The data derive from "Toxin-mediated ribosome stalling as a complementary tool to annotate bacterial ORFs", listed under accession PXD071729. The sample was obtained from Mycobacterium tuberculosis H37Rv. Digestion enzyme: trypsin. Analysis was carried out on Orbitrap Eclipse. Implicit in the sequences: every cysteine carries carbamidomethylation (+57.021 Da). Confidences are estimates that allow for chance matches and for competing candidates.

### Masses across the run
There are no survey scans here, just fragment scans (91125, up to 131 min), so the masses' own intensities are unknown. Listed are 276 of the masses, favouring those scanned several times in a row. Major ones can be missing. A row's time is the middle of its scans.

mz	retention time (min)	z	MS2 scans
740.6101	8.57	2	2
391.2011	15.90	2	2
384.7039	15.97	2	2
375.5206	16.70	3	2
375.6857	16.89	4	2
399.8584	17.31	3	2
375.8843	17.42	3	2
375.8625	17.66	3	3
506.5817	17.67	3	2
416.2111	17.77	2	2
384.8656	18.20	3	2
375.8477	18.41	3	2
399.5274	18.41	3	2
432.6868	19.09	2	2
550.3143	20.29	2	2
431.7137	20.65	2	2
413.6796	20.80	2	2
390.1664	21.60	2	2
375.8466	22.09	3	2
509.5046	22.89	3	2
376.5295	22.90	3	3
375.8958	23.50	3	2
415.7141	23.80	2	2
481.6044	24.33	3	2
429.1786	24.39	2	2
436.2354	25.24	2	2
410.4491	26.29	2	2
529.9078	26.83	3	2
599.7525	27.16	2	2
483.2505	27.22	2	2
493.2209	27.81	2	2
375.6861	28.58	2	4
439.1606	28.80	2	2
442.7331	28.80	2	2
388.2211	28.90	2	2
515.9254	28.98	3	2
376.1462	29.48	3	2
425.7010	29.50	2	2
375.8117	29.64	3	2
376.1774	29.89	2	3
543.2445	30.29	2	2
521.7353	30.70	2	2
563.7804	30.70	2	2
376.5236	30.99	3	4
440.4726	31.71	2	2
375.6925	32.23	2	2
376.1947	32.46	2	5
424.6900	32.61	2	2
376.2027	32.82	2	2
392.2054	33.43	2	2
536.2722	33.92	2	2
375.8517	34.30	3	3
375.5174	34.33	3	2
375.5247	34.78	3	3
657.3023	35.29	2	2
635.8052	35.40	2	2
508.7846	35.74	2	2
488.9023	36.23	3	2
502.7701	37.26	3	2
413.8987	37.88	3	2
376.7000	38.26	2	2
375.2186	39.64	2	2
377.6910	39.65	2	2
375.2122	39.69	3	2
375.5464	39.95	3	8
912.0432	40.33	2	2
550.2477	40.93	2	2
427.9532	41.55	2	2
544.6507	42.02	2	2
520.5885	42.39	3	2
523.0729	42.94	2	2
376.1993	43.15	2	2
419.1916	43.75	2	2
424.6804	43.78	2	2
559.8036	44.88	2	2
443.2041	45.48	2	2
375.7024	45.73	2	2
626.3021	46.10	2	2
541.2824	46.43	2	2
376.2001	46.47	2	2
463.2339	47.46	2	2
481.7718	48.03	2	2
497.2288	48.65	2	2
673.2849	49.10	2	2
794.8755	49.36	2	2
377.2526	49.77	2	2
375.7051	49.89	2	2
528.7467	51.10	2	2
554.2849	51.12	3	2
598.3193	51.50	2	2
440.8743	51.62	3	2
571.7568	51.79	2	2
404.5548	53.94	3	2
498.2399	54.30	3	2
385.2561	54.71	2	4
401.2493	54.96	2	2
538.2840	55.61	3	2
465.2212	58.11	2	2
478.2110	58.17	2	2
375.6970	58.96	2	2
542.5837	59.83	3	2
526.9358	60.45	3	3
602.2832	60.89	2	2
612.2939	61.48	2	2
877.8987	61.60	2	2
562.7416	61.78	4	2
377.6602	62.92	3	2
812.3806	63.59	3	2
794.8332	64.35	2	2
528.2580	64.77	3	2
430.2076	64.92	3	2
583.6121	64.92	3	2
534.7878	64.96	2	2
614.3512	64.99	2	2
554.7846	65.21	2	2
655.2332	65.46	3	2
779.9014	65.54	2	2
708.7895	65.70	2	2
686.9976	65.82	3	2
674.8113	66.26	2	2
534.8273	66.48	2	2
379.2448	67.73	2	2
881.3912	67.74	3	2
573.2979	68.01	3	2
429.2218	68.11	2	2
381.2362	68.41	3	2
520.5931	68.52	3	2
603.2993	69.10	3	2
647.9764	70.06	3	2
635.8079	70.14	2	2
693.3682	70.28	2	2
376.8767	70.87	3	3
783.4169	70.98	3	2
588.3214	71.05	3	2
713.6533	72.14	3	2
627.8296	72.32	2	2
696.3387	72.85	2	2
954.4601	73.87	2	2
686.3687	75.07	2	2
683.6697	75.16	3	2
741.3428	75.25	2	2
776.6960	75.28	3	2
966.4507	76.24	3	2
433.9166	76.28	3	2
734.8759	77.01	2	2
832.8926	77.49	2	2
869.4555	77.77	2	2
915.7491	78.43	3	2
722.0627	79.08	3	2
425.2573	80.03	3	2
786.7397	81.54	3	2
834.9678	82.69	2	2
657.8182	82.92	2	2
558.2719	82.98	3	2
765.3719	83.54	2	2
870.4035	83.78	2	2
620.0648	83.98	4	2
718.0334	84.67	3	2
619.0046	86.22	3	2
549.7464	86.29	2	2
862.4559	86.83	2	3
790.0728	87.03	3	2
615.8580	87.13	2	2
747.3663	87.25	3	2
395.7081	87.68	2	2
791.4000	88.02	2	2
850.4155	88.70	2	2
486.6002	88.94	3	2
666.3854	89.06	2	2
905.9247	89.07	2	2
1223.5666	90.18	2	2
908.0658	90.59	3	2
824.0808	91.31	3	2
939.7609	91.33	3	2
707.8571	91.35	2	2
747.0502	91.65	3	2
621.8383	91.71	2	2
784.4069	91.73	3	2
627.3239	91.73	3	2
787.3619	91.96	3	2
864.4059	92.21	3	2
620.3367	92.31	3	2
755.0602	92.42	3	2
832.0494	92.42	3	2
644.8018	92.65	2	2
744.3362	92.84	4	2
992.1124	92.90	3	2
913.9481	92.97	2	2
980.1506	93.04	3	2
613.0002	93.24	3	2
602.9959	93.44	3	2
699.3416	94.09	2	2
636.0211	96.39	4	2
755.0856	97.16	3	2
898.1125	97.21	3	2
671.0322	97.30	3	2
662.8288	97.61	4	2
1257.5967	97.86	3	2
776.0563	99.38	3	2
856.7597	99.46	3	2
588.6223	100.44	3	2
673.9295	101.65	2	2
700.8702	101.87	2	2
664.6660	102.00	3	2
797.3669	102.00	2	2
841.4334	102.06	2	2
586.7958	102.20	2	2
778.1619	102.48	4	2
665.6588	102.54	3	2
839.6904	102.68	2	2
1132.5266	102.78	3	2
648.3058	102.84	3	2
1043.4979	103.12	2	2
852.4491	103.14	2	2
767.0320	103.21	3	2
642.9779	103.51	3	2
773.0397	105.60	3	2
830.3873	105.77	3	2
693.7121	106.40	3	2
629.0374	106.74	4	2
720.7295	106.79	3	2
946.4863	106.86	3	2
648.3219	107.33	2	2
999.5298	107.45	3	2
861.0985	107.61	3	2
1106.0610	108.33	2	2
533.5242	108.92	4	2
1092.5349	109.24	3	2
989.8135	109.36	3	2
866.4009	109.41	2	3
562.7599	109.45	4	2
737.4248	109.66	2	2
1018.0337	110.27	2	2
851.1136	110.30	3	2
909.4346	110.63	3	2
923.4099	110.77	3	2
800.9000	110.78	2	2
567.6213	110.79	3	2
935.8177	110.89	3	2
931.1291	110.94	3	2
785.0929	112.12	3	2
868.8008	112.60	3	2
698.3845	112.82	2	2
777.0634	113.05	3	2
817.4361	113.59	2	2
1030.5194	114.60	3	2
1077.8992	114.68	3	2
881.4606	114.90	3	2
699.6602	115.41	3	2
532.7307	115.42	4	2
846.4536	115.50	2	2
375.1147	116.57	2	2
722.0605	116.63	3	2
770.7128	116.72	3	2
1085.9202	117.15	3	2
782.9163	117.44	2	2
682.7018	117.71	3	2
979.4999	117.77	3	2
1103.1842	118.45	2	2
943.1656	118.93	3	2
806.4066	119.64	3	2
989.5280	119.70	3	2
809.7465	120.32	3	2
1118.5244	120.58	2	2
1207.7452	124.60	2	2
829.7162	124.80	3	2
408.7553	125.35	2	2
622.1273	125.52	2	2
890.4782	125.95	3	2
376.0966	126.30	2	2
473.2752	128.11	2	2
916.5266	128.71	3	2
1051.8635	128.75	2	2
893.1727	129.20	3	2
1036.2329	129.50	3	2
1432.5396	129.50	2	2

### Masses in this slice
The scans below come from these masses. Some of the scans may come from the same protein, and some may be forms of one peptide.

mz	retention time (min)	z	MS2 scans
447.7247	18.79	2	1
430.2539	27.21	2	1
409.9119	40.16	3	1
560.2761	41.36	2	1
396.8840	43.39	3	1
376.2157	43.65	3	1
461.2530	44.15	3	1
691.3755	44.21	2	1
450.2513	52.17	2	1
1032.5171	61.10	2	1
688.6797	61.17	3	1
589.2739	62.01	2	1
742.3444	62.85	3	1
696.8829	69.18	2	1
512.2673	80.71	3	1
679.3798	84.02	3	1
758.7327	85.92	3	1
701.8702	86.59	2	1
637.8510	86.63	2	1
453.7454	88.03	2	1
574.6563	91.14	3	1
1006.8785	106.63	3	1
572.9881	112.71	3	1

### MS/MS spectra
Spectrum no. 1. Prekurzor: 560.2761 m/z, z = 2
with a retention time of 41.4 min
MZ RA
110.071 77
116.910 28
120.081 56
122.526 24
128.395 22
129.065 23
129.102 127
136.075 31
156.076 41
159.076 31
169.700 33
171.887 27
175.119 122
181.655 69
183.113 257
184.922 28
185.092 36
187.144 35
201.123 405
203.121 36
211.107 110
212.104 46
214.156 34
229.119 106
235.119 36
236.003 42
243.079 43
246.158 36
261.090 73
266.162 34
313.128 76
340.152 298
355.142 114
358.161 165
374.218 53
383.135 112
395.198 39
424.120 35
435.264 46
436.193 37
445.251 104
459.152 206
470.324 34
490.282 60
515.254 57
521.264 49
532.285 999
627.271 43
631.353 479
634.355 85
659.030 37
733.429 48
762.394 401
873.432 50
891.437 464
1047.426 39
Explained peaks:
- y1 +R, 175.119
- y2 +A, 246.158
- y3 +Q, 374.218
- y4 +A, 445.251
- y5 +S, 532.285
- y6 +V, 631.353
- y7 +M, 762.394
- y8 +E, 891.437
- b2 +EV, 229.119
- b3 +E, 358.161
- y5-17, 515.254
- y8-18, 873.432
- b2-18, 211.107
- b3-18, 340.152
- a2, 201.123
- SA internal, 159.076
- EM-18 internal, 243.079
- EM internal, 261.090
Best candidate: EVEMVSAQAR - confident
Protein: Peptide synthetase (MT2448, Q7D791)

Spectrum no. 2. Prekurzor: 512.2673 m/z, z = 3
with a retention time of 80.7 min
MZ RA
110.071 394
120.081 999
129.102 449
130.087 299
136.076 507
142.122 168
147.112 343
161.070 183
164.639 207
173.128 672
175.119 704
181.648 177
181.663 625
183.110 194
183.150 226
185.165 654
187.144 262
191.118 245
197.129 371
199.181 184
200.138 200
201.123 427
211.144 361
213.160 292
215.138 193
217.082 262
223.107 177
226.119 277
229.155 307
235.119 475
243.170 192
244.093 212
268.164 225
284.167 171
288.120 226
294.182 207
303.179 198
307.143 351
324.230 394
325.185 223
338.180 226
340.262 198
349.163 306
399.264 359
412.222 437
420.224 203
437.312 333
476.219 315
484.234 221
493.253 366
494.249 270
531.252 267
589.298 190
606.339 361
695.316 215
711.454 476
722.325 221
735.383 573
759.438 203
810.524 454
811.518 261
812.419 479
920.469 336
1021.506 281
Explained peaks:
- y1 +R, 175.119
- y2 +Q, 303.179
- y3 +W[+3.9949], 493.253
- y4 +L, 606.339
- y5 +E, 735.383
- y7 +GQ, 920.469
- y8 +T, 1021.506
- b2 +IT, 215.138
- y3-17, 476.219
- b2-18, 197.129
- a2, 187.144
Best candidate: ITDALTGQELW[+3.9949]QR - probable
Protein: Carboxypeptidase Rv3627c (Rv3627c, O06380)

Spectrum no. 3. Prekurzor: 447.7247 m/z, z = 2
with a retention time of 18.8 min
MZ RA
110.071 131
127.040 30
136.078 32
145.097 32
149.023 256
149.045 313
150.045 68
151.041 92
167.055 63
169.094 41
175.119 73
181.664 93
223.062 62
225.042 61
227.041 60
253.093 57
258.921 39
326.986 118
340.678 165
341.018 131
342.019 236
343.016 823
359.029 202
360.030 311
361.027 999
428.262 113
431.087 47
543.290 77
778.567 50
Explained peaks:
- y1 +R, 175.119
- y4 +GPV, 428.262
- y5 +D, 543.290
- y6^2 +H, 340.678
- imm. H, 110.071
Best candidate: VDHDGPVR - probable
Protein: Peptide synthetase (MT2448, Q7D791)

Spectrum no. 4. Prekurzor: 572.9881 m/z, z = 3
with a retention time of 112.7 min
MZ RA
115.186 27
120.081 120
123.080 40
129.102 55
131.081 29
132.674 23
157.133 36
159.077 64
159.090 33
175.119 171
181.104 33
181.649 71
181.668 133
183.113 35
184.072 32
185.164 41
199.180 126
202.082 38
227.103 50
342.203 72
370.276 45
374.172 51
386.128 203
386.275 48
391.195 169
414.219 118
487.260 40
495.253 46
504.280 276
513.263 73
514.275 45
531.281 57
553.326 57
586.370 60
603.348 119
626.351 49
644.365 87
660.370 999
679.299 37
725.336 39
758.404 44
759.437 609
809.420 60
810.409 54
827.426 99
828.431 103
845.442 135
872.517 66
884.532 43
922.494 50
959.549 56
Explained peaks:
- y1 +R, 175.119
- y3 +TD, 391.195
- y4 +L, 504.280
- y5 +V, 603.348
- y6 +G, 660.370
- y7 +V, 759.437
- y8 +L, 872.517
- y9 +S, 959.549
- b2 +TG, 159.077
- b6, 531.281
- b7 +I, 644.365
- b8 +N, 758.404
- b9 +S, 845.442
- y3-17, 374.172
- y4-17, 487.260
- b6-18, 513.263
- b7-18, 626.351
- b9-18, 827.426
- a2, 131.081
- NS-18 internal, 184.072
- NS internal, 202.082
- b9-18 13C, 828.431
Best candidate: TGSLTAINSLVGVLTDR - confident
Protein: Carboxypeptidase Rv3627c (Rv3627c, O06380)

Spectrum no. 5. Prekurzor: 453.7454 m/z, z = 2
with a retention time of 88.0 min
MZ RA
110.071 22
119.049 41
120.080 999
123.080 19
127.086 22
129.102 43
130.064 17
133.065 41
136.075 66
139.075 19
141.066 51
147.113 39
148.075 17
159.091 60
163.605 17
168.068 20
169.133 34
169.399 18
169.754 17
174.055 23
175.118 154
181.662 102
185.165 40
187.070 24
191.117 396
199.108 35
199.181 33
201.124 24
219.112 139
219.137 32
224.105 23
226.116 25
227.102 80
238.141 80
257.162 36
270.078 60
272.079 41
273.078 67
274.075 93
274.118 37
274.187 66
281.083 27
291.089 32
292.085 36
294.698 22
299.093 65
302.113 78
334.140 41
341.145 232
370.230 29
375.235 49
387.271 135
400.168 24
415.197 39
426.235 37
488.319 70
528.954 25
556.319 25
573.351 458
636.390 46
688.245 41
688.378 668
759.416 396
Explained peaks:
- y1 +R, 175.118
- y2 +V, 274.187
- y3 +L, 387.271
- y4 +W, 573.351
- y5 +D, 688.378
- y6 +A, 759.416
- b2 +FA, 219.112
- b3 +D, 334.140
- y2-17, 257.162
- y4-17, 556.319
- a2, 191.117
- AD internal, 187.070
- DW-28 internal, 274.118
- DW internal, 302.113
- DWL internal, 415.197
- imm. F, 120.080
- imm. W, 159.091
Best candidate: FADWLVR - confident
Protein: Peptide synthetase (MT2448, Q7D791)

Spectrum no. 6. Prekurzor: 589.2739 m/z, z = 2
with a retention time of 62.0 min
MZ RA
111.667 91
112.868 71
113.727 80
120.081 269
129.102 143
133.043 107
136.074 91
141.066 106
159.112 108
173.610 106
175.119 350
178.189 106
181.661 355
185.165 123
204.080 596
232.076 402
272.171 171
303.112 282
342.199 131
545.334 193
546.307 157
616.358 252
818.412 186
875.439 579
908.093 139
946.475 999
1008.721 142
Explained peaks:
- y1 +R, 175.119
- y5, 616.358
- y7 +SD, 818.412
- y8 +G, 875.439
- y9 +A, 946.475
- b2 +CA, 232.076
- b3 +A, 303.112
- a1, 133.043
- a2, 204.080
Best candidate: CAAGSDAAWLR - confident
Protein: Peptide synthetase (MT2448, Q7D791)

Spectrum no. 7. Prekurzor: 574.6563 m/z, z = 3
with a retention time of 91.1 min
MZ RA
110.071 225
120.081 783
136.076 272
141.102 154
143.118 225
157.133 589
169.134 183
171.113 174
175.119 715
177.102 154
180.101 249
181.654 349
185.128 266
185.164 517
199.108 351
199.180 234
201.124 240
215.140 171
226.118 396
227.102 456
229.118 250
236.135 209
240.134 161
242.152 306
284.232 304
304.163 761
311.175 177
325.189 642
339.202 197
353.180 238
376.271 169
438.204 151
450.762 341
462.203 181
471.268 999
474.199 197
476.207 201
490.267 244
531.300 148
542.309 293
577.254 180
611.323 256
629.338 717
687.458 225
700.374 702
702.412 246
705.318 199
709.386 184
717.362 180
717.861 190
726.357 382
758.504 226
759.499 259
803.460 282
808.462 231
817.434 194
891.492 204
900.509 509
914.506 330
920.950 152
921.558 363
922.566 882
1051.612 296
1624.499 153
Explained peaks:
- y1 +R, 175.119
- y5, 471.268
- y5^2, 236.135
- y6 +A, 542.309
- y7 +S, 629.338
- y8 +A, 700.374
- y10 +TI, 914.506
- b2 +AL, 185.128
- b3 +G, 242.152
- b8, 709.386
- b9 +V, 808.462
- y7-18, 611.323
- b10-18, 891.492
- a2, 157.133
- PAG internal, 226.118
- PAA internal, 240.134
- PAAV internal, 339.202
Best candidate: ALGLDPAAVTIASAPAGAR - confident
Protein: Carboxypeptidase Rv3627c (Rv3627c, O06380)

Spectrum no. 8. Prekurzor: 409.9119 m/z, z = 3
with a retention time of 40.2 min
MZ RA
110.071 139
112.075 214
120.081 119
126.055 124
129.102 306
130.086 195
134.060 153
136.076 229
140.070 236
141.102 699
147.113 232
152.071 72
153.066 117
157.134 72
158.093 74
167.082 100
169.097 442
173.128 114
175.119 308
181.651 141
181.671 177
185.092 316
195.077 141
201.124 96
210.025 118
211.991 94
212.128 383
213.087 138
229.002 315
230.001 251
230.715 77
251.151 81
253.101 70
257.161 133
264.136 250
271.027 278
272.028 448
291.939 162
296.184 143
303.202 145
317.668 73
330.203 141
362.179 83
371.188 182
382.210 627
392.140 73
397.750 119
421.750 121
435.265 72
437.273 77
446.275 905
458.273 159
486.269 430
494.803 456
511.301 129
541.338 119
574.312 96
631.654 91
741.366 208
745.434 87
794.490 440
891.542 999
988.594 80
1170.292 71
Explained peaks:
- y1 +K, 147.113
- y5, 541.338
- y7 +PR, 794.490
- y7^2, 397.750
- y8 +P, 891.542
- y8^2, 446.275
- y9 +P, 988.594
- y9^2, 494.803
- b2 +AP, 169.097
- y1-18, 129.102
- y1-17, 130.086
- y3-17, 330.203
- y8-18^2, 437.273
- a2, 141.102
Best candidate: APAPPPRPPTVK - confident
Protein: Carboxypeptidase Rv3627c (Rv3627c, O06380)

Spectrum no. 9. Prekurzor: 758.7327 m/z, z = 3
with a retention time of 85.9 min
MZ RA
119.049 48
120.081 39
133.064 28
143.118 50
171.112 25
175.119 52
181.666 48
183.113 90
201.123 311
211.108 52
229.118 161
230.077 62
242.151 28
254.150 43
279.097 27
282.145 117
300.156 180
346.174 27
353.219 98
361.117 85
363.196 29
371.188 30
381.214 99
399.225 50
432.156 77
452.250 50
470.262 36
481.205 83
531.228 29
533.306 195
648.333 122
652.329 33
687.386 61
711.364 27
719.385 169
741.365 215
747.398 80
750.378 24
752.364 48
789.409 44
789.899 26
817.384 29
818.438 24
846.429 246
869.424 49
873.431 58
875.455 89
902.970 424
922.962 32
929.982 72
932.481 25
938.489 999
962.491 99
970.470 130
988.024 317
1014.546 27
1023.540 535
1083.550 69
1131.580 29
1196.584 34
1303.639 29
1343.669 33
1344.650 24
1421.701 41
Explained peaks:
- y1 +R, 175.119
- y3 +TS, 363.196
- y5 +AV, 533.306
- y6 +D, 648.333
- y7 +V, 747.398
- y8 +A, 818.438
- y9 +G, 875.455
- y10 +S, 962.491
- y12 +SF, 1196.584
- y14 +PQ, 1421.701
- y15^2 +R, 789.409
- y16^2 +N, 846.429
- y17^2 +I, 902.970
- y18^2 +A, 938.489
- y19^2 +V, 988.024
- y20^2 +A, 1023.540
- b2 +EV, 229.118
- b3 +A, 300.156
- b4 +V, 399.225
- b5 +A, 470.262
- y3-17, 346.174
- y18-17^2, 929.982
- y20-18^2, 1014.546
- b2-18, 211.108
- b3-18, 282.145
- b4-18, 381.214
- b5-18, 452.250
- a2, 201.123
- VA-28 internal, 143.118
- VA internal, 171.112
- AVA internal, 242.151
- imm. F, 120.081
Best candidate: EVAVAINRPQSFSGAVDAVTSR - confident
Protein: Carboxypeptidase Rv3627c (Rv3627c, O06380)
Probable second peptide in the scan: NDMAVLEAEGYITQPHTSSGR (3+), giving b2 230.077, b3 361.117, b4 432.156, b5 531.228, y7 741.365, y8 869.424, y9 970.470, y10 1083.550, y12 1303.639

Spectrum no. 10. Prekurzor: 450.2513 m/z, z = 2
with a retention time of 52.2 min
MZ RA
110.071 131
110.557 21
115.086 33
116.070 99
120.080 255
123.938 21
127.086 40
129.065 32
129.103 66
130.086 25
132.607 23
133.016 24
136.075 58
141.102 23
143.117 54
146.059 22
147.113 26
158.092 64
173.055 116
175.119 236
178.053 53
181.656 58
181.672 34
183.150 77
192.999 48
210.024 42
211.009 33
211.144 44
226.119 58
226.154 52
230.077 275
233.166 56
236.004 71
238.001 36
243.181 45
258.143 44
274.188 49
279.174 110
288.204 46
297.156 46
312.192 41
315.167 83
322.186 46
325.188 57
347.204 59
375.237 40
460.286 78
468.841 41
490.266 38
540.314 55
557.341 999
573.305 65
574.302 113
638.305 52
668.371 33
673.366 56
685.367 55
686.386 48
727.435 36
Explained peaks:
- y1 +R, 175.119
- y3 +TA, 347.204
- y4 +L, 460.286
- y5 +P, 557.341
- y5^2, 279.174
- y7 +GI, 727.435
- b2 +DG, 173.055
- b3 +G, 230.077
- y1-17, 158.092
- y5-17, 540.314
- IP-28 internal, 183.150
- IP internal, 211.144
- PLT internal, 312.192
- GGIP internal, 325.188
Best candidate: DGGIPLTAR - confident
Protein: Peptide synthetase (MT2448, Q7D791)

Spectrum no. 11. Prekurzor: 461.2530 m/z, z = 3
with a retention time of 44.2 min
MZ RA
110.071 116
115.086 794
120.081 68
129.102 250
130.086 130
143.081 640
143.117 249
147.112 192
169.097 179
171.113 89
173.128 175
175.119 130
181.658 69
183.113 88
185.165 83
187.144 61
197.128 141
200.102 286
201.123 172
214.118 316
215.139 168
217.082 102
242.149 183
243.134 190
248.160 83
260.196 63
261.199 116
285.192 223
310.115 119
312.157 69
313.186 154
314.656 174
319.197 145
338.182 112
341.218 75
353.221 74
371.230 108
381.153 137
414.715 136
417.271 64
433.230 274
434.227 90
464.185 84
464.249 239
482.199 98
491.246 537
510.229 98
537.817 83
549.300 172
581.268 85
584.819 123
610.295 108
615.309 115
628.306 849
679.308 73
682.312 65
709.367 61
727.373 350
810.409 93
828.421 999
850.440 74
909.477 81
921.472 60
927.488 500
Explained peaks:
- y1 +K, 147.112
- y2 +T, 248.160
- y3 +A, 319.197
- y4 +D, 434.227
- y5 +G, 491.246
- y6 +H, 628.306
- y6^2, 314.656
- y7 +V, 727.373
- y8 +T, 828.421
- y8^2, 414.715
- y9 +V, 927.488
- y9^2, 464.249
- y11^2 +GL, 549.300
- y12^2 +A, 584.819
- b2 +AA, 143.081
- b3 +A, 214.118
- y1-18, 129.102
- y1-17, 130.086
- y6-18, 610.295
- y7-18, 709.367
- y8-18, 810.409
- y9-18, 909.477
- a2, 115.086
- GL-28 internal, 143.117
- GL internal, 171.113
- VT-28 internal, 173.128
- VT-18 internal, 183.113
- AAG internal, 200.102
- VT internal, 201.123
- AGL internal, 242.149
- HGD internal, 310.115
- AAGL internal, 313.186
- TVH internal, 338.182
- AGLV internal, 341.218
- GLVT internal, 371.230
- HGDA internal, 381.153
- imm. H, 110.071
Best candidate: AAAAGLVTVHGDATK - confident
Protein: Possible transmembrane cation transporter (Rv3200c, O53346)

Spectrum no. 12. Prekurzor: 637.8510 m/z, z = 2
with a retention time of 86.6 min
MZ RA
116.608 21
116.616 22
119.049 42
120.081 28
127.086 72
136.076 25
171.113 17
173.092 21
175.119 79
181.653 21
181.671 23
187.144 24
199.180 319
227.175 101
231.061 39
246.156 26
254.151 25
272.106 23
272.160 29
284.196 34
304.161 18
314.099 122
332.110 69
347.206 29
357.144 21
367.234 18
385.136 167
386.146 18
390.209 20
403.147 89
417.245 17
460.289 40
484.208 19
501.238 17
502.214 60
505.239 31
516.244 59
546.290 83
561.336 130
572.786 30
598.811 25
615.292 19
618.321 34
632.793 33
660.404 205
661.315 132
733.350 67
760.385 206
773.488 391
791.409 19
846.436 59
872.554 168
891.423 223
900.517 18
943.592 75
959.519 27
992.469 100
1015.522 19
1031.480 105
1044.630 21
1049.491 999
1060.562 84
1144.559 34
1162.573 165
Explained peaks:
- y1 +R, 175.119
- y2 +A, 246.156
- y3 +T, 347.206
- y4 +L, 460.289
- y5 +T, 561.336
- y6 +V, 660.404
- y7 +L, 773.488
- y8 +V, 872.554
- y9 +A, 943.592
- b2 +DD, 231.061
- b3 +T, 332.110
- b4 +A, 403.147
- b5 +V, 502.214
- b3-18, 314.099
- b4-18, 385.136
- b5-18, 484.208
- TAV-18 internal, 254.151
- TAV internal, 272.160
- AVL internal, 284.196
Best candidate: DDTAVLVTLTAR - confident
Protein: Possible transmembrane cation transporter (Rv3200c, O53346)

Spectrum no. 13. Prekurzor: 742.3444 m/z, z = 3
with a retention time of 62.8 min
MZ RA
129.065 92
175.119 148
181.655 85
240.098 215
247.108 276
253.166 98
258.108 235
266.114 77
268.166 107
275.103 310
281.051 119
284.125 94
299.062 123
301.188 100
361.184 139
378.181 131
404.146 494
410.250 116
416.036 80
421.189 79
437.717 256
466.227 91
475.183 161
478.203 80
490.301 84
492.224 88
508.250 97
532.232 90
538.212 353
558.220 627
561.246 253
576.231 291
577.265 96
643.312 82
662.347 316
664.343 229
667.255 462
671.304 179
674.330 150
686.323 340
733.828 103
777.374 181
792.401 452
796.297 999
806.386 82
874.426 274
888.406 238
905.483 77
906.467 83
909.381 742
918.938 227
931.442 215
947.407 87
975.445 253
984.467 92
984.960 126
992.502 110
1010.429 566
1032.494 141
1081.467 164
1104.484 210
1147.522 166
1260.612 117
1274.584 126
Explained peaks:
- y1 +R, 175.119
- y4 +TTL, 490.301
- y6 +GD, 662.347
- y7 +D, 777.374
- y8 +P, 874.426
- y8^2, 437.717
- y9 +G, 931.442
- y9^2, 466.227
- y10 +T, 1032.494
- y11 +D, 1147.522
- y12 +I, 1260.612
- y15^2 +DHV, 806.386
- y17^2 +PQ, 918.938
- y18^2 +M, 984.467
- b2 +EQ, 258.108
- b2-18, 240.098
- b8-18, 947.407
- PQDH internal, 478.203
- y18^2 13C, 984.960
Best candidate: EQMPQDHVIDTGPDGDTTLR - confident
Protein: Peptide synthetase (MT2448, Q7D791)

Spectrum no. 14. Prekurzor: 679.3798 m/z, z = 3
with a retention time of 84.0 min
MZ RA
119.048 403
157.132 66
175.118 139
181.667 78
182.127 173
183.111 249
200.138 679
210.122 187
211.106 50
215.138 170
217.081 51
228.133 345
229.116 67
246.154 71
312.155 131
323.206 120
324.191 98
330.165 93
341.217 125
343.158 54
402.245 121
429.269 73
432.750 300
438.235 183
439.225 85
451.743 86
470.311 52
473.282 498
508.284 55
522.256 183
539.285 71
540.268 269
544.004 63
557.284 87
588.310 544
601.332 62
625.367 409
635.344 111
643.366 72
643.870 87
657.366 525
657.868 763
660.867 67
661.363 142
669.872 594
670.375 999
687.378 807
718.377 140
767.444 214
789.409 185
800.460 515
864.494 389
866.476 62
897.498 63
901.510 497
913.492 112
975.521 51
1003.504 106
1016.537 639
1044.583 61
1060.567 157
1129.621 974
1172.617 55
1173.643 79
Explained peaks:
- y1 +R, 175.118
- y4 +VPV, 470.311
- y7 +PAE, 767.444
- y8 +P, 864.494
- y8^2, 432.750
- y17^2, 897.498
- b10, 1044.583
- b12^2 +QP, 635.344
- y9-17, 975.521
- b5-18, 438.235
- b9-18, 913.492
- a2, 215.138
Best candidate: EIGGVPHQIIQPPAEVPVR - probable
Protein: Peptide synthetase (MT2448, Q7D791)
Probable second peptide in the scan: QVLDTLVDAGVAR (2+), giving b2 228.133, y2 246.154, b3 341.217, y4 402.245, y5 473.282, y6 588.310, b6 670.375, y7 687.378, y8 800.460, y9 901.510, y10 1016.537, y11 1129.621

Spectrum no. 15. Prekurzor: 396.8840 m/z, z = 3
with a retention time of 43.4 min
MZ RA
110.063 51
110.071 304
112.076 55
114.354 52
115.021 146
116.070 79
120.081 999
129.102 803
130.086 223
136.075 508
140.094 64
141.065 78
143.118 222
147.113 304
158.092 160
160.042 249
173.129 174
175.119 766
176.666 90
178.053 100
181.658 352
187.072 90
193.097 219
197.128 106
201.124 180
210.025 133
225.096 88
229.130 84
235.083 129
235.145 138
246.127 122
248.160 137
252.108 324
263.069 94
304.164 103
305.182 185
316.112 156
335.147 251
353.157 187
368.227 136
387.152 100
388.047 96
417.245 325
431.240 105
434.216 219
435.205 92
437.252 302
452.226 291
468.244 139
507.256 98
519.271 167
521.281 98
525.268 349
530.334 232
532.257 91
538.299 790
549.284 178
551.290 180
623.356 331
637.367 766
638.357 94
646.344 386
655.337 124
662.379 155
Explained peaks:
- y1 +K, 147.113
- y2 +T, 248.160
- y3 +G, 305.182
- y4 +Y, 468.244
- y5 +G, 525.268
- y6 +I, 638.357
- b2 +NH, 252.108
- b3 +T, 353.157
- b4 +V, 452.226
- b5 +V, 551.290
- y1-18, 129.102
- y1-17, 130.086
- y2-17^2, 116.070
- y5-18, 507.256
- b2-17, 235.083
- b3-18, 335.147
- b4-18, 434.216
- b4-17, 435.205
- HTVV internal, 437.252
- imm. H, 110.071
- imm. Y, 136.075
Best candidate: NHTVVIGYGTK - confident
Protein: Possible transmembrane cation transporter (Rv3200c, O53346)

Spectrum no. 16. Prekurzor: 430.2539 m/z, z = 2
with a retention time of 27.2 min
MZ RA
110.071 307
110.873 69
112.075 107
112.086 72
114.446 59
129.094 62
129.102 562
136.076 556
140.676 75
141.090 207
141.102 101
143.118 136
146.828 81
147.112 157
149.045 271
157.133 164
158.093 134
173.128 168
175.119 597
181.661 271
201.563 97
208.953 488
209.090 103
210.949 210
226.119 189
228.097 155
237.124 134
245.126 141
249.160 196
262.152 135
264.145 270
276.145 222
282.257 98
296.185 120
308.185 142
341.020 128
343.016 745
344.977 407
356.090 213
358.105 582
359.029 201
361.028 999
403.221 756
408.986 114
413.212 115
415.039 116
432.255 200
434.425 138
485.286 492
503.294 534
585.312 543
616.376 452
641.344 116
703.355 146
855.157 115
Explained peaks:
- y1 +R, 175.119
- y2 +S, 262.152
- y4 +AV, 432.255
- y5 +A, 503.294
- y6 +L, 616.376
- y1-17, 158.093
- y2-17, 245.126
- y5-18, 485.286
- b2-18, 226.119
- imm. R-17, 112.086
Best candidate: DKLAAVSR - confident
Protein: Peptide synthetase (MT2448, Q7D791)

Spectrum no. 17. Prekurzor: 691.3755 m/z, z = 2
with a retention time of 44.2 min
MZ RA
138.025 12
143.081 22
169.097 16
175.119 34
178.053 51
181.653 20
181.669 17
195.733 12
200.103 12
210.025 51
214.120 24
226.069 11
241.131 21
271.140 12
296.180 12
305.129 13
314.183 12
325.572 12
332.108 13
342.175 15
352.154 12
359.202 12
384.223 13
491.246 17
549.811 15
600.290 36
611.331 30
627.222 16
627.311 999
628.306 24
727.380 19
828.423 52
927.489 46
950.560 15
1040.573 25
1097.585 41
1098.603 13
Same neutral mass as scan 11, in a different charge state and at about the same time. Recurring here: that scan's b2, b3, y5, y6, y7, y8 and y9.
Explained peaks:
- y5, 491.246
- y6 +H, 628.306
- y7 +V, 727.380
- y8 +T, 828.423
- y9 +V, 927.489
- y10 +L, 1040.573
- y11 +G, 1097.585
- b2 +AA, 143.081
- b3 +A, 214.120
- b5 +AG, 342.175
- y13-18^2, 611.331
- a5, 314.183
Best candidate: AAAAGLVTVHGDATK - confident
Protein: Possible transmembrane cation transporter (Rv3200c, O53346)

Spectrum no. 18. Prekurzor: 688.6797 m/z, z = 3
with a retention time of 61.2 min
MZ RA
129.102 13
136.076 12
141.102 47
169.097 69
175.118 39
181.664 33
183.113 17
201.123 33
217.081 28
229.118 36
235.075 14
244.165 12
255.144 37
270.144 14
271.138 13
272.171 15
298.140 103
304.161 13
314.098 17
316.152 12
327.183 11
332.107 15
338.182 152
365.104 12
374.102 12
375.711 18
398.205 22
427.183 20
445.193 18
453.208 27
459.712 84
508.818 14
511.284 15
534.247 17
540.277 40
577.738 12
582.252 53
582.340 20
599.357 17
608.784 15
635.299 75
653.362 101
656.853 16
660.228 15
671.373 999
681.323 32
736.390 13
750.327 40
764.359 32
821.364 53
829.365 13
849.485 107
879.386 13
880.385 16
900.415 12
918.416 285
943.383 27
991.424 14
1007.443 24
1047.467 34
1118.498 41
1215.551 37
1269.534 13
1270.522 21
Explained peaks:
- y1 +R, 175.118
- y2 +E, 304.161
- y4 +ET, 534.247
- y5 +T, 635.299
- y6 +D, 750.327
- y7 +A, 821.364
- y8 +P, 918.416
- y8^2, 459.712
- y9 +E, 1047.467
- y10 +A, 1118.498
- y11 +P, 1215.551
- b5, 511.284
- b7 +AA, 653.362
- b9 +PV, 849.485
- y8-18, 900.415
- PTA internal, 270.144
- AQA internal, 271.138
- PAE internal, 298.140
- PTAQ internal, 398.205
- PTAQAA internal, 540.277
Best candidate: LPTAQAAPVPAEPADTETER - confident
Protein: Peptide synthetase (MT2448, Q7D791)

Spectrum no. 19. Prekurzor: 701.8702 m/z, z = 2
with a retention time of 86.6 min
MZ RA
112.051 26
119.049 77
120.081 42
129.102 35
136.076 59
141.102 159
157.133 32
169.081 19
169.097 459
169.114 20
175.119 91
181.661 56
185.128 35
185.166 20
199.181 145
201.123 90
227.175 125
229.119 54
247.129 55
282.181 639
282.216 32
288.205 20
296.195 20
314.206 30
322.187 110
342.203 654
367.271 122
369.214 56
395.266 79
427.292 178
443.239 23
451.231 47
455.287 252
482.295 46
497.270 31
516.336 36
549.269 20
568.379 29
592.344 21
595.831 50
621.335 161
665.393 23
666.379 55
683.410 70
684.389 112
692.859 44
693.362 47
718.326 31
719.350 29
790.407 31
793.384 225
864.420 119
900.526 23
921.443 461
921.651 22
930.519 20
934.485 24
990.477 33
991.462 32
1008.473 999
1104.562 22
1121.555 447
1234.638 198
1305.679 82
Explained peaks:
- y1 +R, 175.119
- y2 +F, 322.187
- y3 +E, 451.231
- y5 +AV, 621.335
- y7 +GD, 793.384
- y8 +A, 864.420
- y9 +G, 921.443
- y10 +S, 1008.473
- y11 +L, 1121.555
- y12 +L, 1234.638
- y13 +A, 1305.679
- b2 +PA, 169.097
- b3 +L, 282.181
- b4 +L, 395.266
- b5 +S, 482.295
- b7-18, 592.344
- a2, 141.102
- a4, 367.271
- p-18^2, 692.859
- p-17^2, 693.362
- AL-28 internal, 157.133
- AL internal, 185.128
- LL-28 internal, 199.181
- LS internal, 201.123
- LL internal, 227.175
- VE internal, 229.119
- LLS-18 internal, 296.195
- LLS internal, 314.206
- imm. F, 120.081
Best candidate: PALLSGAGDAVEFR - confident
Protein: Peptide synthetase (MT2448, Q7D791)

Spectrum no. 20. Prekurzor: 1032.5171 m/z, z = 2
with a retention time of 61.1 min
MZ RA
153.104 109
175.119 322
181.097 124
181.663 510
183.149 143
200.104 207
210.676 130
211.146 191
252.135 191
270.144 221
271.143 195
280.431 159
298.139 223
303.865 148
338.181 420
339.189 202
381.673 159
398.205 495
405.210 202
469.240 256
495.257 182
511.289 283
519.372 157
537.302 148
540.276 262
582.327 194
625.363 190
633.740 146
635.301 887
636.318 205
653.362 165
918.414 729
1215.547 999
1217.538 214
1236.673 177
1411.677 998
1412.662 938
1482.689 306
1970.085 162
Same neutral mass as scan 18, at another charge and at about the same time. The peaks in common include scan 18's b5, b7, y1, y5, y8 and y11.
Explained peaks:
- y1 +R, 175.119
- y3 +TE, 405.210
- y5 +TE, 635.301
- y8 +PAD, 918.414
- y11 +PAE, 1215.547
- y13 +PV, 1411.677
- y14 +A, 1482.689
- b2 +LP, 211.146
- b5 +TAQ, 511.289
- b6 +A, 582.327
- b7 +A, 653.362
- a2, 183.149
- AQ internal, 200.104
- PTA-18 internal, 252.135
- PTA internal, 270.144
- AQA internal, 271.143
- PAE internal, 298.139
- PTAQ internal, 398.205
- PTAQA internal, 469.240
- PTAQAA internal, 540.276
Best candidate: LPTAQAAPVPAEPADTETER - probable
Protein: Peptide synthetase (MT2448, Q7D791)

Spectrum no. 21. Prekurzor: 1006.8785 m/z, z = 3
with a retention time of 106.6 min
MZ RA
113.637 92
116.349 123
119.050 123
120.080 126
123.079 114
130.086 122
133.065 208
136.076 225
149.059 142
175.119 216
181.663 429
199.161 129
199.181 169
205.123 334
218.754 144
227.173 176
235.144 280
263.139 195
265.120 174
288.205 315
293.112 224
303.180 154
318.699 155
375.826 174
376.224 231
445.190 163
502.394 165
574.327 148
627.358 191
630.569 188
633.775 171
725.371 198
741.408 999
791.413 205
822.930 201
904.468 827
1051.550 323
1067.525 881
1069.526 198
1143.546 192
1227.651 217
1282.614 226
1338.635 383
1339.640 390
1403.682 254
Explained peaks:
- y1 +R, 175.119
- y3 +GA, 303.180
- y7, 627.358
- y9 +GG, 741.408
- y10 +Y, 904.468
- y11 +Y, 1067.525
- y14 +GDV, 1338.635
- b2 +VY, 263.139
- b3 +L, 376.224
- a2, 235.144
- imm. Y, 136.076
- y14 13C, 1339.640
Best candidate: VYLLDDALKPVPVGVVGDVYYGGGPAVGAR at M+2 - probable
Protein: Peptide synthetase (MT2448, Q7D791)

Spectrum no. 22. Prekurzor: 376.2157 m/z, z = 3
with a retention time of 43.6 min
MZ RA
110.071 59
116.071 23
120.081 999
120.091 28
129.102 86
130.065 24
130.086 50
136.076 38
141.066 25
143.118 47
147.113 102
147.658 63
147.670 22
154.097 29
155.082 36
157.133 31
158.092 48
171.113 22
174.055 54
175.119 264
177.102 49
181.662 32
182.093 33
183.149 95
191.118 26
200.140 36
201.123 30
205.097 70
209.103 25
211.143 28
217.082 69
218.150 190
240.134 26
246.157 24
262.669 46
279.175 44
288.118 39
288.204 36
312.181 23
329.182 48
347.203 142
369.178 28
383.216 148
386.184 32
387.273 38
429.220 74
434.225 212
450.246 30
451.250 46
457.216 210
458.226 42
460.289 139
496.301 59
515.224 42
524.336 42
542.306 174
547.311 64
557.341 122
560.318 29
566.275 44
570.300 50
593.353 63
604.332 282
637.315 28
Compared with scan 10, the neutral mass is about 227.14 Da heavier. Shared peaks include scan 10's y1, y3, y4, y5 and y5^2. Shifted by that mass: scan 10's b3 to 457.216 (b5 here).
Explained peaks:
- y1 +R, 175.119
- y2 +A, 246.157
- y3 +T, 347.203
- y4 +L, 460.289
- y5 +P, 557.341
- y5^2, 279.175
- y9^2, 450.246
- b5, 457.216
- b6 +I, 570.300
- y1-17, 158.092
- a5, 429.220
- a6, 542.306
Best candidate: ARDGGIPLTAR - confident
Protein: Peptide synthetase (MT2448, Q7D791)

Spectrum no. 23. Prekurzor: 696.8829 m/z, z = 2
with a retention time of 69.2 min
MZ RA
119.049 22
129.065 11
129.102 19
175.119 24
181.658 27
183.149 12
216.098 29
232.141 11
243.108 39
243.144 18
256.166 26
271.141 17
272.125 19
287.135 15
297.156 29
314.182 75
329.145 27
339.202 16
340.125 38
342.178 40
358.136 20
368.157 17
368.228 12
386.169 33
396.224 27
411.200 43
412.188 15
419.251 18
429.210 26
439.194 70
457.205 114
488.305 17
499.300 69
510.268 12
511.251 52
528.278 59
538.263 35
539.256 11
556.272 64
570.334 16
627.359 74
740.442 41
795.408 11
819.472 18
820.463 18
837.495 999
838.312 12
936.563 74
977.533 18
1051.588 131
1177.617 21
Explained peaks:
- y1 +R, 175.119
- y2 +G, 232.141
- y5 +PVA, 499.300
- y6 +A, 570.334
- y7 +G, 627.359
- y8 +I, 740.442
- y9 +P, 837.495
- y9^2, 419.251
- y10 +V, 936.563
- y11 +D, 1051.588
- b2 +AG, 129.065
- b4 +GG, 243.108
- b5 +V, 342.178
- b6 +D, 457.205
- b7 +V, 556.272
- y9-17, 820.463
- b6-18, 439.194
- b7-18, 538.263
- a5, 314.182
- a6, 429.210
- a7, 528.278
- GGGV internal, 271.141
- GVD internal, 272.125
- GGVD internal, 329.145
- PIGA internal, 339.202
Best candidate: AGGGVDVPIGAPVAGR - confident
Protein: Peptide synthetase (MT2448, Q7D791)

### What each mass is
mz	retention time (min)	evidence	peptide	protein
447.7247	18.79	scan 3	VDHDGPVR	Peptide synthetase (Q7D791)
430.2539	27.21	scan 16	DKLAAVSR	Peptide synthetase (Q7D791)
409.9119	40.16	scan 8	APAPPPRPPTVK	Rv3627c
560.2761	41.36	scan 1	EVEMVSAQAR	Peptide synthetase (Q7D791)
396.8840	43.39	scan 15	NHTVVIGYGTK	Possible transmembrane cation transporter (O53346)
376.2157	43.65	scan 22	ARDGGIPLTAR	Peptide synthetase (Q7D791)
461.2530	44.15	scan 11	AAAAGLVTVHGDATK	Possible transmembrane cation transporter (O53346)
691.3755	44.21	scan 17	AAAAGLVTVHGDATK	Possible transmembrane cation transporter (O53346)
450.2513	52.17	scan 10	DGGIPLTAR	Peptide synthetase (Q7D791)
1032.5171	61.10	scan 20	LPTAQAAPVPAEPADTETER	Peptide synthetase (Q7D791)
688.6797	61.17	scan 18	LPTAQAAPVPAEPADTETER	Peptide synthetase (Q7D791)
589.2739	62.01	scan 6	CAAGSDAAWLR	Peptide synthetase (Q7D791)
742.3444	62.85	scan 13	EQMPQDHVIDTGPDGDTTLR	Peptide synthetase (Q7D791)
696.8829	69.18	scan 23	AGGGVDVPIGAPVAGR	Peptide synthetase (Q7D791)
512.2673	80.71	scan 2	ITDALTGQELW[+3.9949]QR	Rv3627c
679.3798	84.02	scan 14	EIGGVPHQIIQPPAEVPVR	Peptide synthetase (Q7D791)
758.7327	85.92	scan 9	EVAVAINRPQSFSGAVDAVTSR	Rv3627c
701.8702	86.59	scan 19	PALLSGAGDAVEFR	Peptide synthetase (Q7D791)
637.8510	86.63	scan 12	DDTAVLVTLTAR	Possible transmembrane cation transporter (O53346)
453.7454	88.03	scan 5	FADWLVR	Peptide synthetase (Q7D791)
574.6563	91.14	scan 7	ALGLDPAAVTIASAPAGAR	Rv3627c
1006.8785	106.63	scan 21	VYLLDDALKPVPVGVVGDVYYGGGPAVGAR at M+2	Peptide synthetase (Q7D791)
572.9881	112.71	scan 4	TGSLTAINSLVGVLTDR	Rv3627c

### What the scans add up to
- Scans 1, 3, 5, 6, 10, 13, 14, 16, 18, 19, 20, 21, 22 and 23: 13 peptides of Peptide synthetase (MT2448, Q7D791). These scans cover residues 1127-1134, 1192-1221, 1341-1354, 1361-1368, 1389-1404, 1481-1500, 1543-1549, 1564-1573, 1589-1618, 1666-1685 and 1723-1733 of its 1787 residues.
- Scans 2, 4, 7, 8 and 9: 5 peptides of Carboxypeptidase Rv3627c (Rv3627c, O06380). These scans cover residues 43-54, 92-104, 256-274, 306-327 and 409-425 of its 461 residues.
- Scans 11, 12, 15 and 17: 3 peptides of Possible transmembrane cation transporter (Rv3200c, O53346). These scans cover residues 147-157, 188-202 and 224-235 of its 355 residues.